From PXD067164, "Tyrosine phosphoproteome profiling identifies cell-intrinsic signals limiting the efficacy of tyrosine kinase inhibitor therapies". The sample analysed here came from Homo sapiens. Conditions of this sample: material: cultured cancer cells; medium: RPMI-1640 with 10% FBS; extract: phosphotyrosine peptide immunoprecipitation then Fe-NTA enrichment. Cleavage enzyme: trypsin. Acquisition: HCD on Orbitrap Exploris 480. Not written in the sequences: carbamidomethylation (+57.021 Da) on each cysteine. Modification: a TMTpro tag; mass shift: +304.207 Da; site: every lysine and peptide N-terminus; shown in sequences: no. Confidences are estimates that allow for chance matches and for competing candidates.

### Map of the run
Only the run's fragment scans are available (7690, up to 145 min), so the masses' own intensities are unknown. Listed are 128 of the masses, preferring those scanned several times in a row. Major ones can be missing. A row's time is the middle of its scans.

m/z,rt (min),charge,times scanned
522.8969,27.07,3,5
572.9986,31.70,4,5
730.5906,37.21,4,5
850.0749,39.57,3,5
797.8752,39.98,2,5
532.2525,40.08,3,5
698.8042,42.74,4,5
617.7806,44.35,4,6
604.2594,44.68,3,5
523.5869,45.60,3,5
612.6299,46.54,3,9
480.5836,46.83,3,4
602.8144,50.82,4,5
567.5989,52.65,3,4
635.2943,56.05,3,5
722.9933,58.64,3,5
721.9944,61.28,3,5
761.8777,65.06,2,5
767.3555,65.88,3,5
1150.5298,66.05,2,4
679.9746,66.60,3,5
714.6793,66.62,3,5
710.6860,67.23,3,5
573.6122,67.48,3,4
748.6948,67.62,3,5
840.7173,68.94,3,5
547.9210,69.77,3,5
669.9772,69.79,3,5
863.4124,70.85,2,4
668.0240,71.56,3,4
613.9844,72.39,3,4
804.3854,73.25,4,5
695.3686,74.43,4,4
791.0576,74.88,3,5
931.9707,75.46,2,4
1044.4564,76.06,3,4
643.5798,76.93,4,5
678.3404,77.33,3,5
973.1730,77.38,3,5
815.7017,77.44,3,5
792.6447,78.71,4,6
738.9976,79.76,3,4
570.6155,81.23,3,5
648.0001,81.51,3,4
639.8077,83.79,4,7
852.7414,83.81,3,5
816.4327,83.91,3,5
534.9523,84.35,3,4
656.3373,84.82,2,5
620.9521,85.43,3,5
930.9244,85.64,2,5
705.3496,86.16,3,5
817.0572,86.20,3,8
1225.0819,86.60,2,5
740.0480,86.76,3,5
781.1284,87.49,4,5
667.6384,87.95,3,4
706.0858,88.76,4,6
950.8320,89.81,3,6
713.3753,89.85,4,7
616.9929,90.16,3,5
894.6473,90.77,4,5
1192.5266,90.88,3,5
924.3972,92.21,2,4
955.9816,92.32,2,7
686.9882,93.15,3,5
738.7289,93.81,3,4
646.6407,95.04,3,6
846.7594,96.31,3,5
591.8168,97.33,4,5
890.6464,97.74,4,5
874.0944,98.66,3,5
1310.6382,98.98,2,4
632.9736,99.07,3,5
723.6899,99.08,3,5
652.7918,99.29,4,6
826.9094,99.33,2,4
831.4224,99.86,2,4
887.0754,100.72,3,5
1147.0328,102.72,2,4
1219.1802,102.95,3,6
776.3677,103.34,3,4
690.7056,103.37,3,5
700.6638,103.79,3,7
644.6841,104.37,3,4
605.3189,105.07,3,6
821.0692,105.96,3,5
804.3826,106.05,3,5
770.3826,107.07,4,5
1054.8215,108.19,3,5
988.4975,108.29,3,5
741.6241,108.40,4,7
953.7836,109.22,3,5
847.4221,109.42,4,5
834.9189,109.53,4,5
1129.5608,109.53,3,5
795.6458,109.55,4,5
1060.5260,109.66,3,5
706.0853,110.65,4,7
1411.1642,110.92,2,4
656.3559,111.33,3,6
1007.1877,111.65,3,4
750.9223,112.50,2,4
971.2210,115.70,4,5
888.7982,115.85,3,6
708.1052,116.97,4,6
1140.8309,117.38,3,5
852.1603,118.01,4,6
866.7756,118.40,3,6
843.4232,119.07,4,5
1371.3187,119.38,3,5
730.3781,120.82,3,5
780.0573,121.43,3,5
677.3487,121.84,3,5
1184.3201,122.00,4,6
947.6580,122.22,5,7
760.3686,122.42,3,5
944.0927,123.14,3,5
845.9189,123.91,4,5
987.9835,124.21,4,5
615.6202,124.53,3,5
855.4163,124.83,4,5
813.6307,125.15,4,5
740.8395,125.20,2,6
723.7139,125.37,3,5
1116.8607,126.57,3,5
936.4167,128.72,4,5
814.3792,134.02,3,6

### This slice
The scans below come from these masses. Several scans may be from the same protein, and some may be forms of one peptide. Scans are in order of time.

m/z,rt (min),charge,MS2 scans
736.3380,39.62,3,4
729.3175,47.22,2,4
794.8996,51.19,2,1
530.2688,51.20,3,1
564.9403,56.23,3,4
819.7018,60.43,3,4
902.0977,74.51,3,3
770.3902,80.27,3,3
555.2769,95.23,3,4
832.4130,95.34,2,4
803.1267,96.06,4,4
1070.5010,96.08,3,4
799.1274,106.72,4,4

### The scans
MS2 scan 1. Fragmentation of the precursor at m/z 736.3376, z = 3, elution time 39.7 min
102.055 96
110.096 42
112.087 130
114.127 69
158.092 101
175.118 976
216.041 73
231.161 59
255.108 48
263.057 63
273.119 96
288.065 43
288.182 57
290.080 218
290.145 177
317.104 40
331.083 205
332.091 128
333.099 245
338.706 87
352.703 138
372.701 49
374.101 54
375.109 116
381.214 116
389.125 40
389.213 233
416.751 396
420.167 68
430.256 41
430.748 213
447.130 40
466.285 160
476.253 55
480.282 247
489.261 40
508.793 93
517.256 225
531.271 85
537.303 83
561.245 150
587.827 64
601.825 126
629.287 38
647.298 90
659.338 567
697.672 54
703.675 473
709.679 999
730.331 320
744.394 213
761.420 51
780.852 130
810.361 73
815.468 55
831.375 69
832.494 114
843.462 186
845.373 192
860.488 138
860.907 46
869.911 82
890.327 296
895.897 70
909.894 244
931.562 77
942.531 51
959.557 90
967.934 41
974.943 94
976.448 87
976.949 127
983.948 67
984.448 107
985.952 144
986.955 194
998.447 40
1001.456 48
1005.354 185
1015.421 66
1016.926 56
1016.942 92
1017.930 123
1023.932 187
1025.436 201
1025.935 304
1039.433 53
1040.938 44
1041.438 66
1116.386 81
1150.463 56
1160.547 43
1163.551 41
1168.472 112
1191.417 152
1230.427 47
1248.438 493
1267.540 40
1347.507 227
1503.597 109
Match: RNEGVVGGEDY(ph)EEVDR (99%)
Assigned peaks: y1 at 175.12 | y2 at 290.15 | y3 at 389.21 | y5 at 647.30 | y6 at 890.33 | y7 at 1005.35 | y9 at 1191.42 | y10 at 1248.44 | y11 at 1347.51 | y13 at 1503.60 | b1++ at 231.16 | b2++ at 288.18 | b3++ at 352.70 | b4 at 761.42 | b4++ at 381.21 | b5 at 860.49 | b5++ at 430.75 | b6 at 959.56 | b6++ at 480.28 | b7++ at 508.79 | b8++ at 537.30 | b9++ at 601.83 | b10++ at 659.34 | b11++ at 780.85 | b12++ at 845.37 | b13++ at 909.89 | b15++ at 1016.94 | y1-NH3 at 158.09 | y2-NH3 at 273.12 | y5-H2O at 629.29 | y8-H2O at 1116.39 | y10-H2O at 1230.43 | b4-NH3 at 744.39 | b4-NH3++ at 372.70 | b5-NH3 at 843.46 | b6-NH3 at 942.53 | a5 at 832.49 | a6 at 931.56 | precursor-H3PO4+++ at 703.68 | precursor-H2O+++ at 730.33 | imm. E at 102.06 | imm. R-NH3 at 112.09 | imm. Y(ph) at 216.04

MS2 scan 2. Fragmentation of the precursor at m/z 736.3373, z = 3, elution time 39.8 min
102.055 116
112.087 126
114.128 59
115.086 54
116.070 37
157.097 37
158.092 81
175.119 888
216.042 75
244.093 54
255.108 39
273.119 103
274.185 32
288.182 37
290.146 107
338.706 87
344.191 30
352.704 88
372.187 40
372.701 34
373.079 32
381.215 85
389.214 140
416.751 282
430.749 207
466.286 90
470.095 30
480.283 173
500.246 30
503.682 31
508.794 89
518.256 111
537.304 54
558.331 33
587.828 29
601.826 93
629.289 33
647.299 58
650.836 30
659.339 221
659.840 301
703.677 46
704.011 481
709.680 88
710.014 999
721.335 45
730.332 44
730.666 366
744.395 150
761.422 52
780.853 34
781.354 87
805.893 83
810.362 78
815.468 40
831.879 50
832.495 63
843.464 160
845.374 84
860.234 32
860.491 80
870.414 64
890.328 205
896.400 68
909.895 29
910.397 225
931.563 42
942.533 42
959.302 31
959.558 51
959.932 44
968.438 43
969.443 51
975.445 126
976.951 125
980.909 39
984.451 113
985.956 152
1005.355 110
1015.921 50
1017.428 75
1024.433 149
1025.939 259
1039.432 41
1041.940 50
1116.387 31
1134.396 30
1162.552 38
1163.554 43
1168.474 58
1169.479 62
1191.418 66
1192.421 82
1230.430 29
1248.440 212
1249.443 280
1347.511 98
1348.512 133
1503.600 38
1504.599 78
The same precursor as scan 1 and at about the same time. Recurring here: scan 1's y3, y5, y6, y7, y9, y10, y11 and y13.
Match: RNEGVVGGEDY(ph)EEVDR (99%)
Assigned peaks: y1 at 175.12 | y2 at 290.15 | y3 at 389.21 | y4 at 518.26 | y5 at 647.30 | y6 at 890.33 | y7 at 1005.36 | y8 at 1134.40 | y9 at 1191.42 | y10 at 1248.44 | y11 at 1347.51 | y13 at 1503.60 | b2++ at 288.18 | b3++ at 352.70 | b4 at 761.42 | b4++ at 381.22 | b5 at 860.49 | b5++ at 430.75 | b6 at 959.56 | b6++ at 480.28 | b7++ at 508.79 | b8++ at 537.30 | b9++ at 601.83 | b10++ at 659.34 | b11++ at 780.85 | b12++ at 845.37 | b13++ at 909.90 | y1-NH3 at 158.09 | y2-NH3 at 273.12 | y3-NH3 at 372.19 | y4-H2O at 500.25 | y5-H2O at 629.29 | y8-H2O at 1116.39 | y10-H2O at 1230.43 | b2-NH3 at 558.33 | b3-NH3++ at 344.19 | b4-NH3 at 744.40 | b4-NH3++ at 372.70 | b5-NH3 at 843.46 | b6-NH3 at 942.53 | a5 at 832.50 | a6 at 931.56 | precursor-H3PO4+++ at 703.68 | precursor-H2O+++ at 730.33 | precursor-NH3+++ at 730.67 | internal GV at 157.10 | internal NE at 244.09 | internal Y(ph)E at 373.08 | imm. E at 102.06 | imm. R-NH3 at 112.09 | imm. Y(ph) at 216.04 | b10++ M+1 at 659.84 | y9 M+1 at 1192.42 | y10 M+1 at 1249.44 | y11 M+1 at 1348.51

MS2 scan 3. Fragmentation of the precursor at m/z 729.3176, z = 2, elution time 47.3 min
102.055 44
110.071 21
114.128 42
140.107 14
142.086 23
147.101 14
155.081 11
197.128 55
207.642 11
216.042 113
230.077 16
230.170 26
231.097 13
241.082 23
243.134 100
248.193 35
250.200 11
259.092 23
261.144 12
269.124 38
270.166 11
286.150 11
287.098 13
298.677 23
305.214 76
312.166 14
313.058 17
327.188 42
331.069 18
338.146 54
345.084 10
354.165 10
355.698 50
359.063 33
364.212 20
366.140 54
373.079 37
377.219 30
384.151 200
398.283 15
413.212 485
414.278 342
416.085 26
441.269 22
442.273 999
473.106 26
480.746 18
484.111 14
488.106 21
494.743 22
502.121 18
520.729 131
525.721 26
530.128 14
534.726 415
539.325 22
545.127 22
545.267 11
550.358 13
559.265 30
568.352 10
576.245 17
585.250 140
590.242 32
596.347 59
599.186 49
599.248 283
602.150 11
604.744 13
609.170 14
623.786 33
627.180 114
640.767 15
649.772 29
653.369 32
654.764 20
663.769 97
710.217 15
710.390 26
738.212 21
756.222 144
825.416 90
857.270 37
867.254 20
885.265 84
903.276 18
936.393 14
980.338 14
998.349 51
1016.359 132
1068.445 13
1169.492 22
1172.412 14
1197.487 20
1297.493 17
Match: HPGGGDY(ph)EEL (99%)
Assigned peaks: y2 at 261.14 | y9 at 1016.36 | b1 at 442.27 | b2 at 539.33 | b3 at 596.35 | b4 at 653.37 | b5 at 710.39 | b5++ at 355.70 | b6 at 825.42 | b6++ at 413.21 | b7 at 1068.45 | b7++ at 534.73 | b8 at 1197.49 | b8++ at 599.25 | b9++ at 663.77 | y2-H2O at 243.13 | y9-H2O at 998.35 | b7-H2O++ at 525.72 | b8-H2O++ at 590.24 | b9-H2O++ at 654.76 | a1 at 414.28 | a3 at 568.35 | a8 at 1169.49 | internal PG at 155.08 | internal GGD at 230.08 | internal EE-CO at 231.10 | internal EE-H2O at 241.08 | internal EE at 259.09 | internal PGGG at 269.12 | internal GGGD at 287.10 | internal DY(ph)-CO at 331.07 | internal Y(ph)E-CO at 345.08 | internal DY(ph) at 359.06 | internal Y(ph)E at 373.08 | internal PGGGD at 384.15 | internal GDY(ph) at 416.09 | internal GGDY(ph) at 473.11 | internal Y(ph)EE-H2O at 484.11 | internal DY(ph)E at 488.11 | internal Y(ph)EE at 502.12 | internal GDY(ph)E at 545.13 | internal PGGGDY(ph) at 627.18 | imm. E at 102.06 | imm. H at 110.07 | imm. Y(ph) at 216.04 | whole tag at 305.21

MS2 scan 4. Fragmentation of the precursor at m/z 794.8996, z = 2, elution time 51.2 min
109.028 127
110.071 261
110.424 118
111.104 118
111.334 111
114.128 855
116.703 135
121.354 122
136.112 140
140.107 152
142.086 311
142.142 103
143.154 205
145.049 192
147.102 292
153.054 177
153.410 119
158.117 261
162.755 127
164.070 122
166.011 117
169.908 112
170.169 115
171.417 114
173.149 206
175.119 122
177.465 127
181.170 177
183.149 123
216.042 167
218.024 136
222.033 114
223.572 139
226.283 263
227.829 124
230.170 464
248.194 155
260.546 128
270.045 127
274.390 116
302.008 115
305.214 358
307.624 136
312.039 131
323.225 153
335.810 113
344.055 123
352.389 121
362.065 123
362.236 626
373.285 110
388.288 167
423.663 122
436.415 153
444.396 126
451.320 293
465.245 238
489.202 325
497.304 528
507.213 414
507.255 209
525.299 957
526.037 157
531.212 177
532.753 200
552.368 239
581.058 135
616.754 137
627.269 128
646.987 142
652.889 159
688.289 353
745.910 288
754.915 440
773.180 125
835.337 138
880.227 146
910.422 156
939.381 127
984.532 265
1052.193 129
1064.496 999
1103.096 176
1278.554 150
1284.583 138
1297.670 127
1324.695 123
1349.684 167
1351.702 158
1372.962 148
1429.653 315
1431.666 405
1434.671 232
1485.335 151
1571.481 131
Match: GYPGDY(ph)TK (98%)
Assigned peaks: y1 at 451.32 | y2 at 552.37 | y4 at 910.42 | y6 at 1064.50 | y6++ at 532.75 | b1 at 362.24 | b2 at 525.30 | a2 at 497.30 | precursor-H3PO4++ at 745.91 | imm. Y(ph) at 216.04 | whole tag at 305.21

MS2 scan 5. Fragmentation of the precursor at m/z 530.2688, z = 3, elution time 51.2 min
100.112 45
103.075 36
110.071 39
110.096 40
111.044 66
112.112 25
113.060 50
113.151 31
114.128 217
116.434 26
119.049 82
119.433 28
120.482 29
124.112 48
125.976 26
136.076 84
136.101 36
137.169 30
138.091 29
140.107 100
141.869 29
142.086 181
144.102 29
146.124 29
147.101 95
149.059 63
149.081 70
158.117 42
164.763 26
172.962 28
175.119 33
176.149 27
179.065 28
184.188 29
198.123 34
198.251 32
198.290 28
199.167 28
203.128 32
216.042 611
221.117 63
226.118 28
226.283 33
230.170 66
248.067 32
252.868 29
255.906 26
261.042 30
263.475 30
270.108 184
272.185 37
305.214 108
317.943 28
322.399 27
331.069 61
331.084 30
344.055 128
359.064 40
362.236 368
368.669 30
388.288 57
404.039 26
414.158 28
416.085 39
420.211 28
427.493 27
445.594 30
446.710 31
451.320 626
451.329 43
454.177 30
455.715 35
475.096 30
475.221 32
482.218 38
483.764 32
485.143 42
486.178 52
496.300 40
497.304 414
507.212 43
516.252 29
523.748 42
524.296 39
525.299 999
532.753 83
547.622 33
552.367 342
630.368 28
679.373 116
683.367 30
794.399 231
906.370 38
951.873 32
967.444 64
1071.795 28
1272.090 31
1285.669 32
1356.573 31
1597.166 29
The same neutral mass as scan 4, in a different charge state and at about the same time. Shared peaks include that scan's b1, b2, y1, y2 and y6++.
Match: GYPGDY(ph)TK (99%)
Assigned peaks: y1 at 451.32 | y2 at 552.37 | y4++ at 455.72 | y5 at 967.44 | y6++ at 532.75 | b1 at 362.24 | b2 at 525.30 | b4 at 679.37 | b5 at 794.40 | y4-H2O++ at 446.71 | y5-H2O++ at 475.22 | y6-H2O++ at 523.75 | a2 at 497.30 | internal PGD at 270.11 | internal DY(ph)-CO at 331.07 | internal DY(ph) at 359.06 | internal GDY(ph) at 416.09 | imm. Y at 136.08 | imm. Y(ph) at 216.04 | whole tag at 305.21

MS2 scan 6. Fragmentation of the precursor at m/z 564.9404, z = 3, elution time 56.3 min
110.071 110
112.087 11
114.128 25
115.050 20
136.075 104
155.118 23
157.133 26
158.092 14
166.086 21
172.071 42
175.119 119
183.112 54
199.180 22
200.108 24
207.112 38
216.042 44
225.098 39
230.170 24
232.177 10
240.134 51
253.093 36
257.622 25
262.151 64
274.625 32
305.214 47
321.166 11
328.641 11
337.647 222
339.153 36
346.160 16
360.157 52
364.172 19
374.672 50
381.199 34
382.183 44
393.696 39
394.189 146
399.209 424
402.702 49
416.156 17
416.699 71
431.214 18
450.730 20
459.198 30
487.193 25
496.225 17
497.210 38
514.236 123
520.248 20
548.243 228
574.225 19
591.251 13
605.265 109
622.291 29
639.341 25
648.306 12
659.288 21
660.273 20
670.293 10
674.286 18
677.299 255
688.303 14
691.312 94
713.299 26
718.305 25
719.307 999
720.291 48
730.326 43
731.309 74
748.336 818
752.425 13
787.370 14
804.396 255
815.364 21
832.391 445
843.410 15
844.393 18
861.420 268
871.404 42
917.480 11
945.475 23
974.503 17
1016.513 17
Match: Y(ph)GNIIAYDHSR (99%)
Assigned peaks: y1 at 175.12 | y2 at 262.15 | y3 at 399.21 | y3++ at 200.11 | y4 at 514.24 | y4++ at 257.62 | y5 at 677.30 | y5++ at 339.15 | y6 at 748.34 | y6++ at 374.67 | y7 at 861.42 | y7++ at 431.21 | y8 at 974.50 | b1 at 548.24 | b2 at 605.27 | b3 at 719.31 | b4 at 832.39 | b5 at 945.48 | b6 at 1016.51 | y1-NH3 at 158.09 | y3-H2O at 381.20 | y3-NH3 at 382.18 | y4-H2O at 496.23 | y4-NH3 at 497.21 | y5-H2O at 659.29 | y5-NH3 at 660.27 | y6-H2O at 730.33 | y6-NH3 at 731.31 | y7-H2O at 843.41 | y7-NH3 at 844.39 | b4-NH3 at 815.36 | a1 at 520.25 | a3 at 691.31 | a4 at 804.40 | a5 at 917.48 | internal GN at 172.07 | internal HS at 225.10 | internal DH at 253.09 | internal YDH at 416.16 | internal AYDH at 487.19 | imm. H at 110.07 | imm. R-NH3 at 112.09 | imm. Y at 136.08 | imm. Y(ph) at 216.04 | whole tag at 305.21

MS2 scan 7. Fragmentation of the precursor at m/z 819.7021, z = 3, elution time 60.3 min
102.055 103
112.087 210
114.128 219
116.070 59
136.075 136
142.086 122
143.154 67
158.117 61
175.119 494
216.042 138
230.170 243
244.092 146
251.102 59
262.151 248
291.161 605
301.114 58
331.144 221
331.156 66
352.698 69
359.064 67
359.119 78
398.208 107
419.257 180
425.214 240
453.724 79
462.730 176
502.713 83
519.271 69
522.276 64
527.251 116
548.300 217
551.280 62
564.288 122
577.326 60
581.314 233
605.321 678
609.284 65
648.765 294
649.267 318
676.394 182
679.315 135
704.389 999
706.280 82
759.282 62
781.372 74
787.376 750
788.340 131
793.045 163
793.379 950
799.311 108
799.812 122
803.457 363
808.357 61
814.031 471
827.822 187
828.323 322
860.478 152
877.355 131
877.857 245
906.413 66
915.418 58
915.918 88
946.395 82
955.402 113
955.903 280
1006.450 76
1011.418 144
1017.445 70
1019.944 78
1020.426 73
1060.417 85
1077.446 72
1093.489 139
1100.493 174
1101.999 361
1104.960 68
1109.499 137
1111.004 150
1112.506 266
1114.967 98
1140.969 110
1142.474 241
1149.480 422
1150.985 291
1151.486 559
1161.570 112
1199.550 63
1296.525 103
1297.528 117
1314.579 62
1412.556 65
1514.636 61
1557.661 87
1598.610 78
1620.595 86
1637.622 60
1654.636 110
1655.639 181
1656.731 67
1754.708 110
Match: NEGVVGGEDY(ph)EEVDRYSR (99%)
Assigned peaks: y1 at 175.12 | y2 at 262.15 | y3 at 425.21 | y4 at 581.31 | y4++ at 291.16 | y6++ at 398.21 | y7++ at 462.73 | y8++ at 527.25 | y9 at 1296.53 | y9++ at 648.77 | y10++ at 706.28 | y12++ at 799.31 | y13 at 1654.64 | y13++ at 827.82 | y14++ at 877.36 | y16++ at 955.40 | b1 at 419.26 | b2 at 548.30 | b3 at 605.32 | b4 at 704.39 | b5 at 803.46 | b6 at 860.48 | b9 at 1161.57 | y4-NH3 at 564.29 | y5-NH3 at 679.32 | y7-H2O++ at 453.72 | y13-NH3 at 1637.62 | y16-H2O++ at 946.40 | y17-NH3++ at 1011.42 | a3 at 577.33 | a4 at 676.39 | precursor-NH3+++ at 814.03 | internal GGE at 244.09 | internal YS at 251.10 | internal DY(ph) at 359.06 | internal GGED at 359.12 | imm. E at 102.06 | imm. R-NH3 at 112.09 | imm. Y at 136.08 | imm. Y(ph) at 216.04 | y9++ M+1 at 649.27 | y12++ M+1 at 799.81 | y13++ M+1 at 828.32 | y14++ M+1 at 877.86 | y9 M+1 at 1297.53 | y13 M+1 at 1655.64

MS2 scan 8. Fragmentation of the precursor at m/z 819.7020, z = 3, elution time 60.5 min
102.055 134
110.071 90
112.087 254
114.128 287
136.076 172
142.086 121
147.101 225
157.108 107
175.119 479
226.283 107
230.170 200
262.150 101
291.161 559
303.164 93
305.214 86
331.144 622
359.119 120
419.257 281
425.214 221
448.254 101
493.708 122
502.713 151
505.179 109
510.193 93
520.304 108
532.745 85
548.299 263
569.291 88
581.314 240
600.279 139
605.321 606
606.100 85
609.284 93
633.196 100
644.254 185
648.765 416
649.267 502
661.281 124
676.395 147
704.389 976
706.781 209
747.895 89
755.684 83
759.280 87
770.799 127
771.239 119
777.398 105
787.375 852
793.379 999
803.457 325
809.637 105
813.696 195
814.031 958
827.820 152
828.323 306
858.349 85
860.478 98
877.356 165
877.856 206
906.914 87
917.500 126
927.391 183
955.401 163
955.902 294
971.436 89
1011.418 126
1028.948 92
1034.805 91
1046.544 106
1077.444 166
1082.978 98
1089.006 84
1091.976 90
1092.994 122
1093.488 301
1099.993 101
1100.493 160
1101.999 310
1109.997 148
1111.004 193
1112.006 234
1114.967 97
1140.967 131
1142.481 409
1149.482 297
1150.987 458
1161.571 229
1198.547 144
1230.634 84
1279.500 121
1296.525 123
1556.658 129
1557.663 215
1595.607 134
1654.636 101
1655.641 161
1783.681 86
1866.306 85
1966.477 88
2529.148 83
The same precursor as scan 7 and at about the same time. A modification may sit on another residue here, which would move the fragments between the two sites. The peaks in common include scan 7's y1, y2, y9, y9++, y13, y13++, y14++ and y16++.
Match: NEGVVGGEDYEEVDRY(ph)SR (99%)
Assigned peaks: y1 at 175.12 | y2 at 262.15 | y3 at 505.18 | y4 at 661.28 | y4++ at 331.14 | y7++ at 502.71 | y9 at 1296.53 | y9++ at 648.77 | y11++ at 770.80 | y13 at 1654.64 | y13++ at 827.82 | y14++ at 877.36 | y16++ at 955.40 | b1 at 419.26 | b2 at 548.30 | b3 at 605.32 | b4 at 704.39 | b5 at 803.46 | b6 at 860.48 | b7 at 917.50 | b8 at 1046.54 | b9 at 1161.57 | y1-H2O at 157.11 | y4-NH3 at 644.25 | y5-NH3 at 759.28 | y6-NH3 at 858.35 | y7-H2O++ at 493.71 | y9-NH3 at 1279.50 | a2 at 520.30 | a4 at 676.40 | precursor-H2O+++ at 813.70 | precursor-NH3+++ at 814.03 | internal GGED at 359.12 | imm. E at 102.06 | imm. R-NH3 at 112.09 | imm. Y at 136.08 | whole tag at 305.21 | y9++ M+1 at 649.27 | y14++ M+1 at 877.86 | y16++ M+1 at 955.90 | y13 M+1 at 1655.64

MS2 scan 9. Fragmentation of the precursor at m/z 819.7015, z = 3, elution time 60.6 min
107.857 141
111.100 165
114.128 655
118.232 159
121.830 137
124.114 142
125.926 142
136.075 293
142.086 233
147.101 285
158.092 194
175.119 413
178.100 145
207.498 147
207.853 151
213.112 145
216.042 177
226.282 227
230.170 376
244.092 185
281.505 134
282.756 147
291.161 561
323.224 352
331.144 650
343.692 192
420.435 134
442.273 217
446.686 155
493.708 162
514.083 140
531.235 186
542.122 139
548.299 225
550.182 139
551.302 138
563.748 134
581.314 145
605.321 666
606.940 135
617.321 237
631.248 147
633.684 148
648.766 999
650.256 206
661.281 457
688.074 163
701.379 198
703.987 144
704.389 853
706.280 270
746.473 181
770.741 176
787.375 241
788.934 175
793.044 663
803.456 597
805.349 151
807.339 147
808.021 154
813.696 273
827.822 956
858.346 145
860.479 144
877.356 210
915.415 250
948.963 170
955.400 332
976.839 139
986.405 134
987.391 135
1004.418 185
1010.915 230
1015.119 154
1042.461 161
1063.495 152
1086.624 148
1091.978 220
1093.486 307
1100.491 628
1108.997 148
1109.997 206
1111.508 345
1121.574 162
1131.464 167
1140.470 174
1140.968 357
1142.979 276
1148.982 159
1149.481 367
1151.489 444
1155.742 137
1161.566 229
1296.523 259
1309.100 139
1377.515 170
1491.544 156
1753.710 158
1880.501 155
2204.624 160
Same precursor as scan 8 and at about the same time. Recurring here: that scan's y1, y4, y4++, y9, y9++, y13++, y14++ and y16++.
Match: NEGVVGGEDYEEVDRY(ph)SR (99%)
Assigned peaks: y1 at 175.12 | y4 at 661.28 | y4++ at 331.14 | y7 at 1004.42 | y9 at 1296.52 | y9++ at 648.77 | y10++ at 706.28 | y13++ at 827.82 | y14 at 1753.71 | y14++ at 877.36 | y16++ at 955.40 | b2 at 548.30 | b3 at 605.32 | b4 at 704.39 | b5 at 803.46 | b6 at 860.48 | b9 at 1161.57 | y1-NH3 at 158.09 | y6-NH3 at 858.35 | y7-H2O at 986.41 | y7-NH3 at 987.39 | y7-H2O++ at 493.71 | y17-H2O++ at 1010.92 | precursor-H2O+++ at 813.70 | internal GGE at 244.09 | imm. Y at 136.08 | imm. Y(ph) at 216.04

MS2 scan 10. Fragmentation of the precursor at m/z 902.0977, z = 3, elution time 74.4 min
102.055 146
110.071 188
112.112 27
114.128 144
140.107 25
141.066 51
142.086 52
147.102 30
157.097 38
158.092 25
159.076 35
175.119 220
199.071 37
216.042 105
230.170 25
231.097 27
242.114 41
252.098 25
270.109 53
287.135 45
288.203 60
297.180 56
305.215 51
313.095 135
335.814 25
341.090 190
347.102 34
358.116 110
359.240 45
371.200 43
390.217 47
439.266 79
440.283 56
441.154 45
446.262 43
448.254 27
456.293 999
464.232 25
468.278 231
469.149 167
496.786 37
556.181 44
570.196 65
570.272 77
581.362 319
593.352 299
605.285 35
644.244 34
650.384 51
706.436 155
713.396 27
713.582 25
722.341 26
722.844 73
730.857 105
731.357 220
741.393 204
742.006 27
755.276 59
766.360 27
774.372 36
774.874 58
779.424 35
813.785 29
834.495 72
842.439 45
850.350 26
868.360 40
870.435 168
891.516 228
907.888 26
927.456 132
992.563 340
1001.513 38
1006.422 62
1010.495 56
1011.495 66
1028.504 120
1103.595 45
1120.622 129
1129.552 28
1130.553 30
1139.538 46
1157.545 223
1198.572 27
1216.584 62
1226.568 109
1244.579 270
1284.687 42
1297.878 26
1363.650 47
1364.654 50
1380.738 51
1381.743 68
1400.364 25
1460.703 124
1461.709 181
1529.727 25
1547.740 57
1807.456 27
Match: YLCEGTESPY(ph)QTGQLHPAIR (99%)
Assigned peaks: y1 at 175.12 | y2 at 288.20 | y3 at 359.24 | y4 at 456.29 | y5 at 593.35 | y5++ at 297.18 | y6 at 706.44 | y7 at 834.50 | y8 at 891.52 | y8++ at 446.26 | y9 at 992.56 | y9++ at 496.79 | y10 at 1120.62 | y11 at 1363.65 | y12 at 1460.70 | y12++ at 730.86 | y13 at 1547.74 | y13++ at 774.37 | b1 at 468.28 | b2 at 581.36 | b3 at 741.39 | b4 at 870.44 | b5 at 927.46 | b6 at 1028.50 | b7 at 1157.55 | b8 at 1244.58 | y1-NH3 at 158.09 | y4-NH3 at 439.27 | y10-NH3 at 1103.60 | y12-NH3++ at 722.34 | y13-H2O at 1529.73 | b6-H2O at 1010.50 | b7-H2O at 1139.54 | b8-H2O at 1226.57 | a1 at 440.28 | a3 at 713.40 | a4 at 842.44 | a7 at 1129.55 | a8 at 1216.58 | internal GT-H2O at 141.07 | internal GT at 159.08 | internal TE at 231.10 | internal QTG at 287.14 | internal PY(ph)-CO at 313.10 | internal PY(ph) at 341.09 | internal CEG at 347.10 | internal PY(ph)Q at 469.15 | internal SPY(ph)Q at 556.18 | internal PY(ph)QT at 570.20 | internal PY(ph)QTGQ at 755.28 | imm. E at 102.06 | imm. H at 110.07 | imm. Y(ph) at 216.04 | whole tag at 305.22 | y13++ M+1 at 774.87 | b6-H2O M+1 at 1011.50 | a7 M+1 at 1130.55 | y11 M+1 at 1364.65 | y12 M+1 at 1461.71

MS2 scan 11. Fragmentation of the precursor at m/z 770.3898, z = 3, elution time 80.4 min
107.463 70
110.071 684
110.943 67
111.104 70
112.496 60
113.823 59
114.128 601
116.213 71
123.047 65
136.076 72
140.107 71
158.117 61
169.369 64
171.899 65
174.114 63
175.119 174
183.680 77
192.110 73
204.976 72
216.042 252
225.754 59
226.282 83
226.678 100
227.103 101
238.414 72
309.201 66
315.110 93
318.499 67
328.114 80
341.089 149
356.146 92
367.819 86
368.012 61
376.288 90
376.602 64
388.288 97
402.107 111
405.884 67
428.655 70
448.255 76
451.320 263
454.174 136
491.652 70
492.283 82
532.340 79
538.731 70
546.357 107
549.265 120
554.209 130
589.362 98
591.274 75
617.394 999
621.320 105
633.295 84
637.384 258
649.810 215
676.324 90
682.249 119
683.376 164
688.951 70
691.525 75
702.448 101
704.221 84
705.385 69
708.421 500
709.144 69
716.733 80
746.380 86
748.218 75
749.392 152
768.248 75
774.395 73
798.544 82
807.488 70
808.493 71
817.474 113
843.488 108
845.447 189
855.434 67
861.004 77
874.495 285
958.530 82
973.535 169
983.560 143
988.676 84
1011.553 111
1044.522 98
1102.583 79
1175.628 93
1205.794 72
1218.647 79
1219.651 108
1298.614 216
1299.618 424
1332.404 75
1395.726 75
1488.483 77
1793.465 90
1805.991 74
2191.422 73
Match: VQGIDGHPY(ph)IVLNNTER (99%)
Assigned peaks: y1 at 175.12 | y5 at 633.30 | y6 at 746.38 | y7 at 845.45 | y8 at 958.53 | y10 at 1298.61 | y10++ at 649.81 | b2 at 532.34 | b3 at 589.36 | b4 at 702.45 | b5 at 817.47 | b6 at 874.50 | b7 at 1011.55 | b9++ at 676.32 | a1 at 376.29 | a7 at 983.56 | internal PY(ph)I at 454.17 | imm. H at 110.07 | imm. Y at 136.08 | imm. Y(ph) at 216.04

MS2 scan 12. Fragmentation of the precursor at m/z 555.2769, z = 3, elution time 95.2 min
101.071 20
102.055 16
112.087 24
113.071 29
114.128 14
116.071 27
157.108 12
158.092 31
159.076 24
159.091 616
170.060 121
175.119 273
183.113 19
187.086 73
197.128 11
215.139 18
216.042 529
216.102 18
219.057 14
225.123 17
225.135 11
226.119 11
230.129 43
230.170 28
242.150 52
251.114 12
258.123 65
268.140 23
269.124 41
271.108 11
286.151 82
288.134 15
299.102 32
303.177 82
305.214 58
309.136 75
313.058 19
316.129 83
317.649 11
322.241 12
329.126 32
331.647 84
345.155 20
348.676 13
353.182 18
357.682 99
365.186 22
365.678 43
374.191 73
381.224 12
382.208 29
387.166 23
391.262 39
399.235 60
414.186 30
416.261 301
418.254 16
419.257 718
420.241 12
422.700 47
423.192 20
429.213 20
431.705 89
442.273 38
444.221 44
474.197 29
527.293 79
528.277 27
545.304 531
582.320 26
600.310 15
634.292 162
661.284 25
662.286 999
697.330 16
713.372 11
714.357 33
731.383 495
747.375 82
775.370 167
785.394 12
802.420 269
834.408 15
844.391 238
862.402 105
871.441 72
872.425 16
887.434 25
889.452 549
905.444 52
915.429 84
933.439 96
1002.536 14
Match: NY(ph)ISAWELQR (99%)
Assigned peaks: y1 at 175.12 | y2 at 303.18 | y3 at 416.26 | y4 at 545.30 | y5 at 731.38 | y6 at 802.42 | y7 at 889.45 | y8 at 1002.54 | b1 at 419.26 | b2 at 662.29 | b3 at 775.37 | b4 at 862.40 | b5 at 933.44 | y1-H2O at 157.11 | y1-NH3 at 158.09 | y2-NH3 at 286.15 | y3-NH3 at 399.24 | y4-H2O at 527.29 | y4-NH3 at 528.28 | y5-H2O at 713.37 | y5-NH3 at 714.36 | y5-NH3++ at 357.68 | y6-NH3 at 785.39 | y7-H2O at 871.44 | y7-NH3 at 872.43 | b4-H2O at 844.39 | b5-H2O at 915.43 | a1 at 391.26 | a2 at 634.29 | a3 at 747.38 | a4 at 834.41 | a5 at 905.44 | internal SA at 159.08 | internal AW-CO at 230.13 | internal LQ at 242.15 | internal AW at 258.12 | internal WE-CO at 288.13 | internal WE at 316.13 | internal SAW at 345.16 | internal AWE at 387.17 | internal WEL at 429.21 | internal SAWE at 474.20 | imm. Q at 101.07 | imm. E at 102.06 | imm. R-NH3 at 112.09 | imm. W at 159.09 | imm. Y(ph) at 216.04 | whole tag at 305.21

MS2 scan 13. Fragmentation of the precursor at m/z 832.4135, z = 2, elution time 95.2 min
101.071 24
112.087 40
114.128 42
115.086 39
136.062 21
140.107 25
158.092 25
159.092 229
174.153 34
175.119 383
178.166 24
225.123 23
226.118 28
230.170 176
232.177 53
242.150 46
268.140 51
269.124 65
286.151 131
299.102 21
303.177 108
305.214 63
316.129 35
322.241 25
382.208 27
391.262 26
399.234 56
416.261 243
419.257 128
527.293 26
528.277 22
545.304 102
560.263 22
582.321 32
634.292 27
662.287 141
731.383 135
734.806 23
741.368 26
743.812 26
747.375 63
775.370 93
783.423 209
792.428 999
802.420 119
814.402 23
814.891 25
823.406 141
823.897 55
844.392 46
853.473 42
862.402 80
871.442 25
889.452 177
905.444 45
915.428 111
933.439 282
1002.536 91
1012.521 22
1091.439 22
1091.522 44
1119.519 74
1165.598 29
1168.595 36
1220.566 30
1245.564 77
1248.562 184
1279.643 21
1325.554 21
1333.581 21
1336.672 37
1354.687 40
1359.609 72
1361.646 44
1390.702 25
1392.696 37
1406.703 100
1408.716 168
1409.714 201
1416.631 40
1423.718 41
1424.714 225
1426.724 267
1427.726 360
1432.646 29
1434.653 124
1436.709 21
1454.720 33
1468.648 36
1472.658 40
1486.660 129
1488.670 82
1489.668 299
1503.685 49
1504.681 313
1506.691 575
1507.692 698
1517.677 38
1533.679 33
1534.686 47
Same neutral mass as scan 12, in a different charge state and at about the same time. The peaks in common include scan 12's y1, y2, y3, y4, y5, y6, y7 and y8.
Match: NY(ph)ISAWELQR (99%)
Assigned peaks: y1 at 175.12 | y2 at 303.18 | y3 at 416.26 | y4 at 545.30 | y5 at 731.38 | y6 at 802.42 | y7 at 889.45 | y8 at 1002.54 | y9 at 1245.56 | b1 at 419.26 | b2 at 662.29 | b3 at 775.37 | b4 at 862.40 | b5 at 933.44 | b6 at 1119.52 | b7 at 1248.56 | b8 at 1361.65 | y1-NH3 at 158.09 | y2-NH3 at 286.15 | y3-NH3 at 399.23 | y4-H2O at 527.29 | y4-NH3 at 528.28 | y7-H2O at 871.44 | b4-H2O at 844.39 | b5-H2O at 915.43 | a1 at 391.26 | a2 at 634.29 | a3 at 747.38 | a5 at 905.44 | a6 at 1091.52 | a7 at 1220.57 | precursor-H3PO4++ at 783.42 | precursor-H2O++ at 823.41 | precursor-NH3++ at 823.90 | imm. Q at 101.07 | imm. R-NH3 at 112.09 | imm. W at 159.09 | whole tag at 305.21

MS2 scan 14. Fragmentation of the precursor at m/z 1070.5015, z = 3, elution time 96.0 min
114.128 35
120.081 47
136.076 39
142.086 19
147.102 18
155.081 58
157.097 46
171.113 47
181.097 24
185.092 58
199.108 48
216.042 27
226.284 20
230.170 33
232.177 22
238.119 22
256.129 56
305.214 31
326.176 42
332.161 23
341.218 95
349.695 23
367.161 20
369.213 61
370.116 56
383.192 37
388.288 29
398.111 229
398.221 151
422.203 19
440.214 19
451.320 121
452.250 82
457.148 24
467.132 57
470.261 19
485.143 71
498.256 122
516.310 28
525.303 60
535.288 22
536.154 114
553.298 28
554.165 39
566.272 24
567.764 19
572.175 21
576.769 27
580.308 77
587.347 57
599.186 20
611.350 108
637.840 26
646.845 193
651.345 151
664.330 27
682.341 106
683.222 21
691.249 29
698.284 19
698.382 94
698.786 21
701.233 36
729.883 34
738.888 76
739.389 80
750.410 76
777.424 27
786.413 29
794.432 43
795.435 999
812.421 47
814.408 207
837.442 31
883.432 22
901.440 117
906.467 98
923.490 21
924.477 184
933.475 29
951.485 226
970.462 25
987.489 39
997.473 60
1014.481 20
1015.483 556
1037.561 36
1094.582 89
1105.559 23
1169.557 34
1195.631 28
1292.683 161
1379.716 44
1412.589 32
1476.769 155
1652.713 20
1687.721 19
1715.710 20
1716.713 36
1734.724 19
Match: M(ox)QAYSNPGY(ph)SSFPSPTGLEPSCK (98%)
Assigned peaks: y1 at 451.32 | y2 at 611.35 | y3 at 698.38 | y3++ at 349.70 | y4 at 795.44 | y4++ at 398.22 | y5 at 924.48 | y6 at 1037.56 | y7 at 1094.58 | y8 at 1195.63 | y9 at 1292.68 | y9++ at 646.85 | y10 at 1379.72 | y11 at 1476.77 | y11++ at 738.89 | y12++ at 812.42 | b1 at 452.25 | b2 at 580.31 | b3 at 651.35 | b4 at 814.41 | b5 at 901.44 | b6 at 1015.48 | b8 at 1169.56 | b9 at 1412.59 | y4-H2O at 777.42 | y5-H2O at 906.47 | y9-H2O++ at 637.84 | y11-H2O++ at 729.88 | b2-CH4SO at 516.31 | b3-CH4SO at 587.35 | b4-CH4SO at 750.41 | b5-CH4SO at 837.44 | b5-H2O at 883.43 | b6-CH4SO at 951.49 | b6-H2O at 997.47 | b8-CH4SO at 1105.56 | b12-H2O at 1715.71 | a4 at 786.41 | a6 at 987.49 | internal PG at 155.08 | internal PS-CO at 157.10 | internal GL at 171.11 | internal PT-H2O at 181.10 | internal PS at 185.09 | internal PT at 199.11 | internal PTG-H2O at 238.12 | internal PTG at 256.13 | internal SFP at 332.16 | internal PTGL at 369.21 | internal PSPT at 383.19 | internal PGY(ph) at 398.11 | internal PSPTG at 440.21 | internal PGY(ph)S at 485.14 | internal PTGLE at 498.26 | internal PSPTGL at 553.30 | internal PGY(ph)SS at 572.18 | imm. F at 120.08 | imm. Y at 136.08 | imm. Y(ph) at 216.04 | whole tag at 305.21 | y11++ M+1 at 739.39 | b12-H2O M+1 at 1716.71

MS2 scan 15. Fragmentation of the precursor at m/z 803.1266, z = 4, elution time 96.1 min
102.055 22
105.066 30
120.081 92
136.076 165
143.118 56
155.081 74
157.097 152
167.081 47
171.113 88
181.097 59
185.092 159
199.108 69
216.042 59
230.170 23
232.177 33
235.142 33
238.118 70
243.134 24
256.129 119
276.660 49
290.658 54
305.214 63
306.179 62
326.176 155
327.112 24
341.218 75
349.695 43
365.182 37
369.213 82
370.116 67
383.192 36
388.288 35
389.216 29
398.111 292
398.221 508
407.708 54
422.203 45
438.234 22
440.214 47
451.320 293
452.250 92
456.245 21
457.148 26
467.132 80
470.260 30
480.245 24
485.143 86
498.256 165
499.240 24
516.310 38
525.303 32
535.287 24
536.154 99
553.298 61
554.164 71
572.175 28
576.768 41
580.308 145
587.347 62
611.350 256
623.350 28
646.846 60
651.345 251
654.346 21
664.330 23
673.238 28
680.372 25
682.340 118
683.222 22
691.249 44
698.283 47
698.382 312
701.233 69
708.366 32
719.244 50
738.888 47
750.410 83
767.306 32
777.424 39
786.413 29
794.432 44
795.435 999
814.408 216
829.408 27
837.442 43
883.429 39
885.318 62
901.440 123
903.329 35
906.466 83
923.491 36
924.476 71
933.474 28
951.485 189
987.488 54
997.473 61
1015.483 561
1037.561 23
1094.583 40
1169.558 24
The same neutral mass as scan 14, at another charge and at about the same time. Recurring here: that scan's y3++, y4, y4++, y5, y6, y7, y9++ and y11++.
Match: M(ox)QAYSNPGY(ph)SSFPSPTGLEPSCK (65%); alternatively M(ox)QAYSNPGYS(ph)SFPSPTGLEPSCK (15%); alternatively M(ox)QAYSNPGYSS(ph)FPSPTGLEPSCK (10%)
Assigned peaks (best match): y1 at 451.32 | y2 at 611.35 | y2++ at 306.18 | y3 at 698.38 | y3++ at 349.70 | y4 at 795.44 | y4++ at 398.22 | y5 at 924.48 | y6 at 1037.56 | y7 at 1094.58 | y9++ at 646.85 | y11++ at 738.89 | b1 at 452.25 | b2 at 580.31 | b3 at 651.35 | b4 at 814.41 | b5 at 901.44 | b6 at 1015.48 | b8 at 1169.56 | y3-H2O at 680.37 | y4-H2O at 777.42 | y4-H2O++ at 389.22 | y5-H2O at 906.47 | b2-CH4SO at 516.31 | b3-CH4SO at 587.35 | b4-CH4SO at 750.41 | b5-CH4SO at 837.44 | b5-H2O at 883.43 | b6-CH4SO at 951.49 | b6-H2O at 997.47 | a3 at 623.35 | a4 at 786.41 | a6 at 987.49 | internal GL-CO at 143.12 | internal PG at 155.08 | internal PS-CO at 157.10 | internal PS-H2O at 167.08 | internal GL at 171.11 | internal PT-H2O at 181.10 | internal PS at 185.09 | internal PT at 199.11 | internal PTG-H2O at 238.12 | internal LE at 243.13 | internal PTG at 256.13 | internal PTGL at 369.21 | internal PSPT at 383.19 | internal PGY(ph) at 398.11 | internal PSPTG at 440.21 | internal PGY(ph)S at 485.14 | internal PTGLE at 498.26 | internal PSPTGL at 553.30 | internal PGY(ph)SS at 572.18 | internal PGY(ph)SSF at 719.24 | imm. E at 102.06 | imm. F at 120.08 | imm. Y at 136.08 | imm. Y(ph) at 216.04 | whole tag at 305.21

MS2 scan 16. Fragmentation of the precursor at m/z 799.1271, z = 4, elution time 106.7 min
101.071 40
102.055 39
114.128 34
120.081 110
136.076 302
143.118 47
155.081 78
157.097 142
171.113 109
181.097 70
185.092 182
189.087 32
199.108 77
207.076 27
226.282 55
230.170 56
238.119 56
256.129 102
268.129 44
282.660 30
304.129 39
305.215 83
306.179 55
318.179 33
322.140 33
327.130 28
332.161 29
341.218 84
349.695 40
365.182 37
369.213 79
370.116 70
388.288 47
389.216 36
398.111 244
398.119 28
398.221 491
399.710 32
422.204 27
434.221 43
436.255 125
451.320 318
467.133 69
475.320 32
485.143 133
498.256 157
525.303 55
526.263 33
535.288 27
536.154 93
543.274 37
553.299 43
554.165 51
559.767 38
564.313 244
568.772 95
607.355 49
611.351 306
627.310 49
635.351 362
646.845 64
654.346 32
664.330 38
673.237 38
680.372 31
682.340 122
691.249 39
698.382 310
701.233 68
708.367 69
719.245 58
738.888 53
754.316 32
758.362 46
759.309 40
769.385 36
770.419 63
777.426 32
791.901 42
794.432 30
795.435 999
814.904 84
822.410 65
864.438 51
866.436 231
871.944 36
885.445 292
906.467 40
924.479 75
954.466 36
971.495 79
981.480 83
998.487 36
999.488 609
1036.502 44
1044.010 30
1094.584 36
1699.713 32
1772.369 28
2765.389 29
Compared with scan 14, the neutral mass is about 16.00 Da lighter. The peaks in common include scan 14's y3, y3++, y4, y4++, y5, y7, y9++ and y11++. Moved by the same mass: scan 14's b1 to 436.26, b2 to 564.31, b3 to 635.35, b5 to 885.45, b6 to 999.49.
Match: MQAYSNPGY(ph)SSFPSPTGLEPSCK (85%); alternatively MQAYSNPGYS(ph)SFPSPTGLEPSCK (5%)
Assigned peaks (best match): y1 at 451.32 | y2 at 611.35 | y2++ at 306.18 | y3 at 698.38 | y3++ at 349.70 | y4 at 795.44 | y4++ at 398.22 | y5 at 924.48 | y7 at 1094.58 | y9++ at 646.85 | y11++ at 738.89 | b1 at 436.26 | b2 at 564.31 | b3 at 635.35 | b5 at 885.45 | b6 at 999.49 | y3-H2O at 680.37 | y4-H2O at 777.43 | y4-H2O++ at 389.22 | y5-H2O at 906.47 | b6-H2O at 981.48 | b12-H2O at 1699.71 | a3 at 607.36 | a6 at 971.50 | internal GL-CO at 143.12 | internal PG at 155.08 | internal PS-CO at 157.10 | internal GL at 171.11 | internal PT-H2O at 181.10 | internal PS at 185.09 | internal PT at 199.11 | internal PTG-H2O at 238.12 | internal PTG at 256.13 | internal AYS-H2O at 304.13 | internal AYS at 322.14 | internal SFP at 332.16 | internal PTGL at 369.21 | internal PGY(ph) at 398.11 | internal PGY(ph)S at 485.14 | internal PTGLE at 498.26 | internal PSPTGL at 553.30 | internal PGY(ph)SSF at 719.25 | imm. Q at 101.07 | imm. E at 102.06 | imm. F at 120.08 | imm. Y at 136.08 | whole tag at 305.22

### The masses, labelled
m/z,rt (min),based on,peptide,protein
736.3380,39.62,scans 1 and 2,RNEGVVGGEDY(ph)EEVDR,ZNF598
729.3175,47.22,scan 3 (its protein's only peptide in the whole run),HPGGGDY(ph)EEL,RABL6 (rests on one peptide)
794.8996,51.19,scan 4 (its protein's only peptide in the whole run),GYPGDY(ph)TK,GART (rests on one peptide)
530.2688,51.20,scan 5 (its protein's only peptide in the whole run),GYPGDY(ph)TK,GART (rests on one peptide)
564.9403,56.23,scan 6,Y(ph)GNIIAYDHSR,PTPRK (or a close relative)
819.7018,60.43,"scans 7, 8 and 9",NEGVVGGEDY(ph)EEVDRYSR,ZNF598
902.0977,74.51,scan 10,YLCEGTESPY(ph)QTGQLHPAIR,PTPRK
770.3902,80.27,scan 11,VQGIDGHPY(ph)IVLNNTER,CGNL1
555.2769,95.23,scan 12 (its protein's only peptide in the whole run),NY(ph)ISAWELQR,WDR18 (rests on one peptide)
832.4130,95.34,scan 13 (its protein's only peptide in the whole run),NY(ph)ISAWELQR,WDR18 (rests on one peptide)
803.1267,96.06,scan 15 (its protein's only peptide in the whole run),M(ox)QAYSNPGY(ph)SSFPSPTGLEPSCK (site uncertain),RFFL (rests on one peptide)
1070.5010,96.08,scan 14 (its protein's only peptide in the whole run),M(ox)QAYSNPGY(ph)SSFPSPTGLEPSCK,RFFL (rests on one peptide)
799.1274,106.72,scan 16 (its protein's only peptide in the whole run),MQAYSNPGY(ph)SSFPSPTGLEPSCK (site uncertain),RFFL (rests on one peptide)

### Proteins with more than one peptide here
- Scans 1, 2, 7, 8 and 9: 2 peptides of E3 ubiquitin-protein ligase ZNF598 (ZNF598, Q86UK7). These scans cover residues 296-314 of its 904 residues.
- Scans 6 and 10: 2 peptides of Receptor-type tyrosine-protein phosphatase kappa (PTPRK, Q15262). These scans cover residues 849-868 and 916-926 of its 1439 residues. 1 of the peptides could also come from a close relative.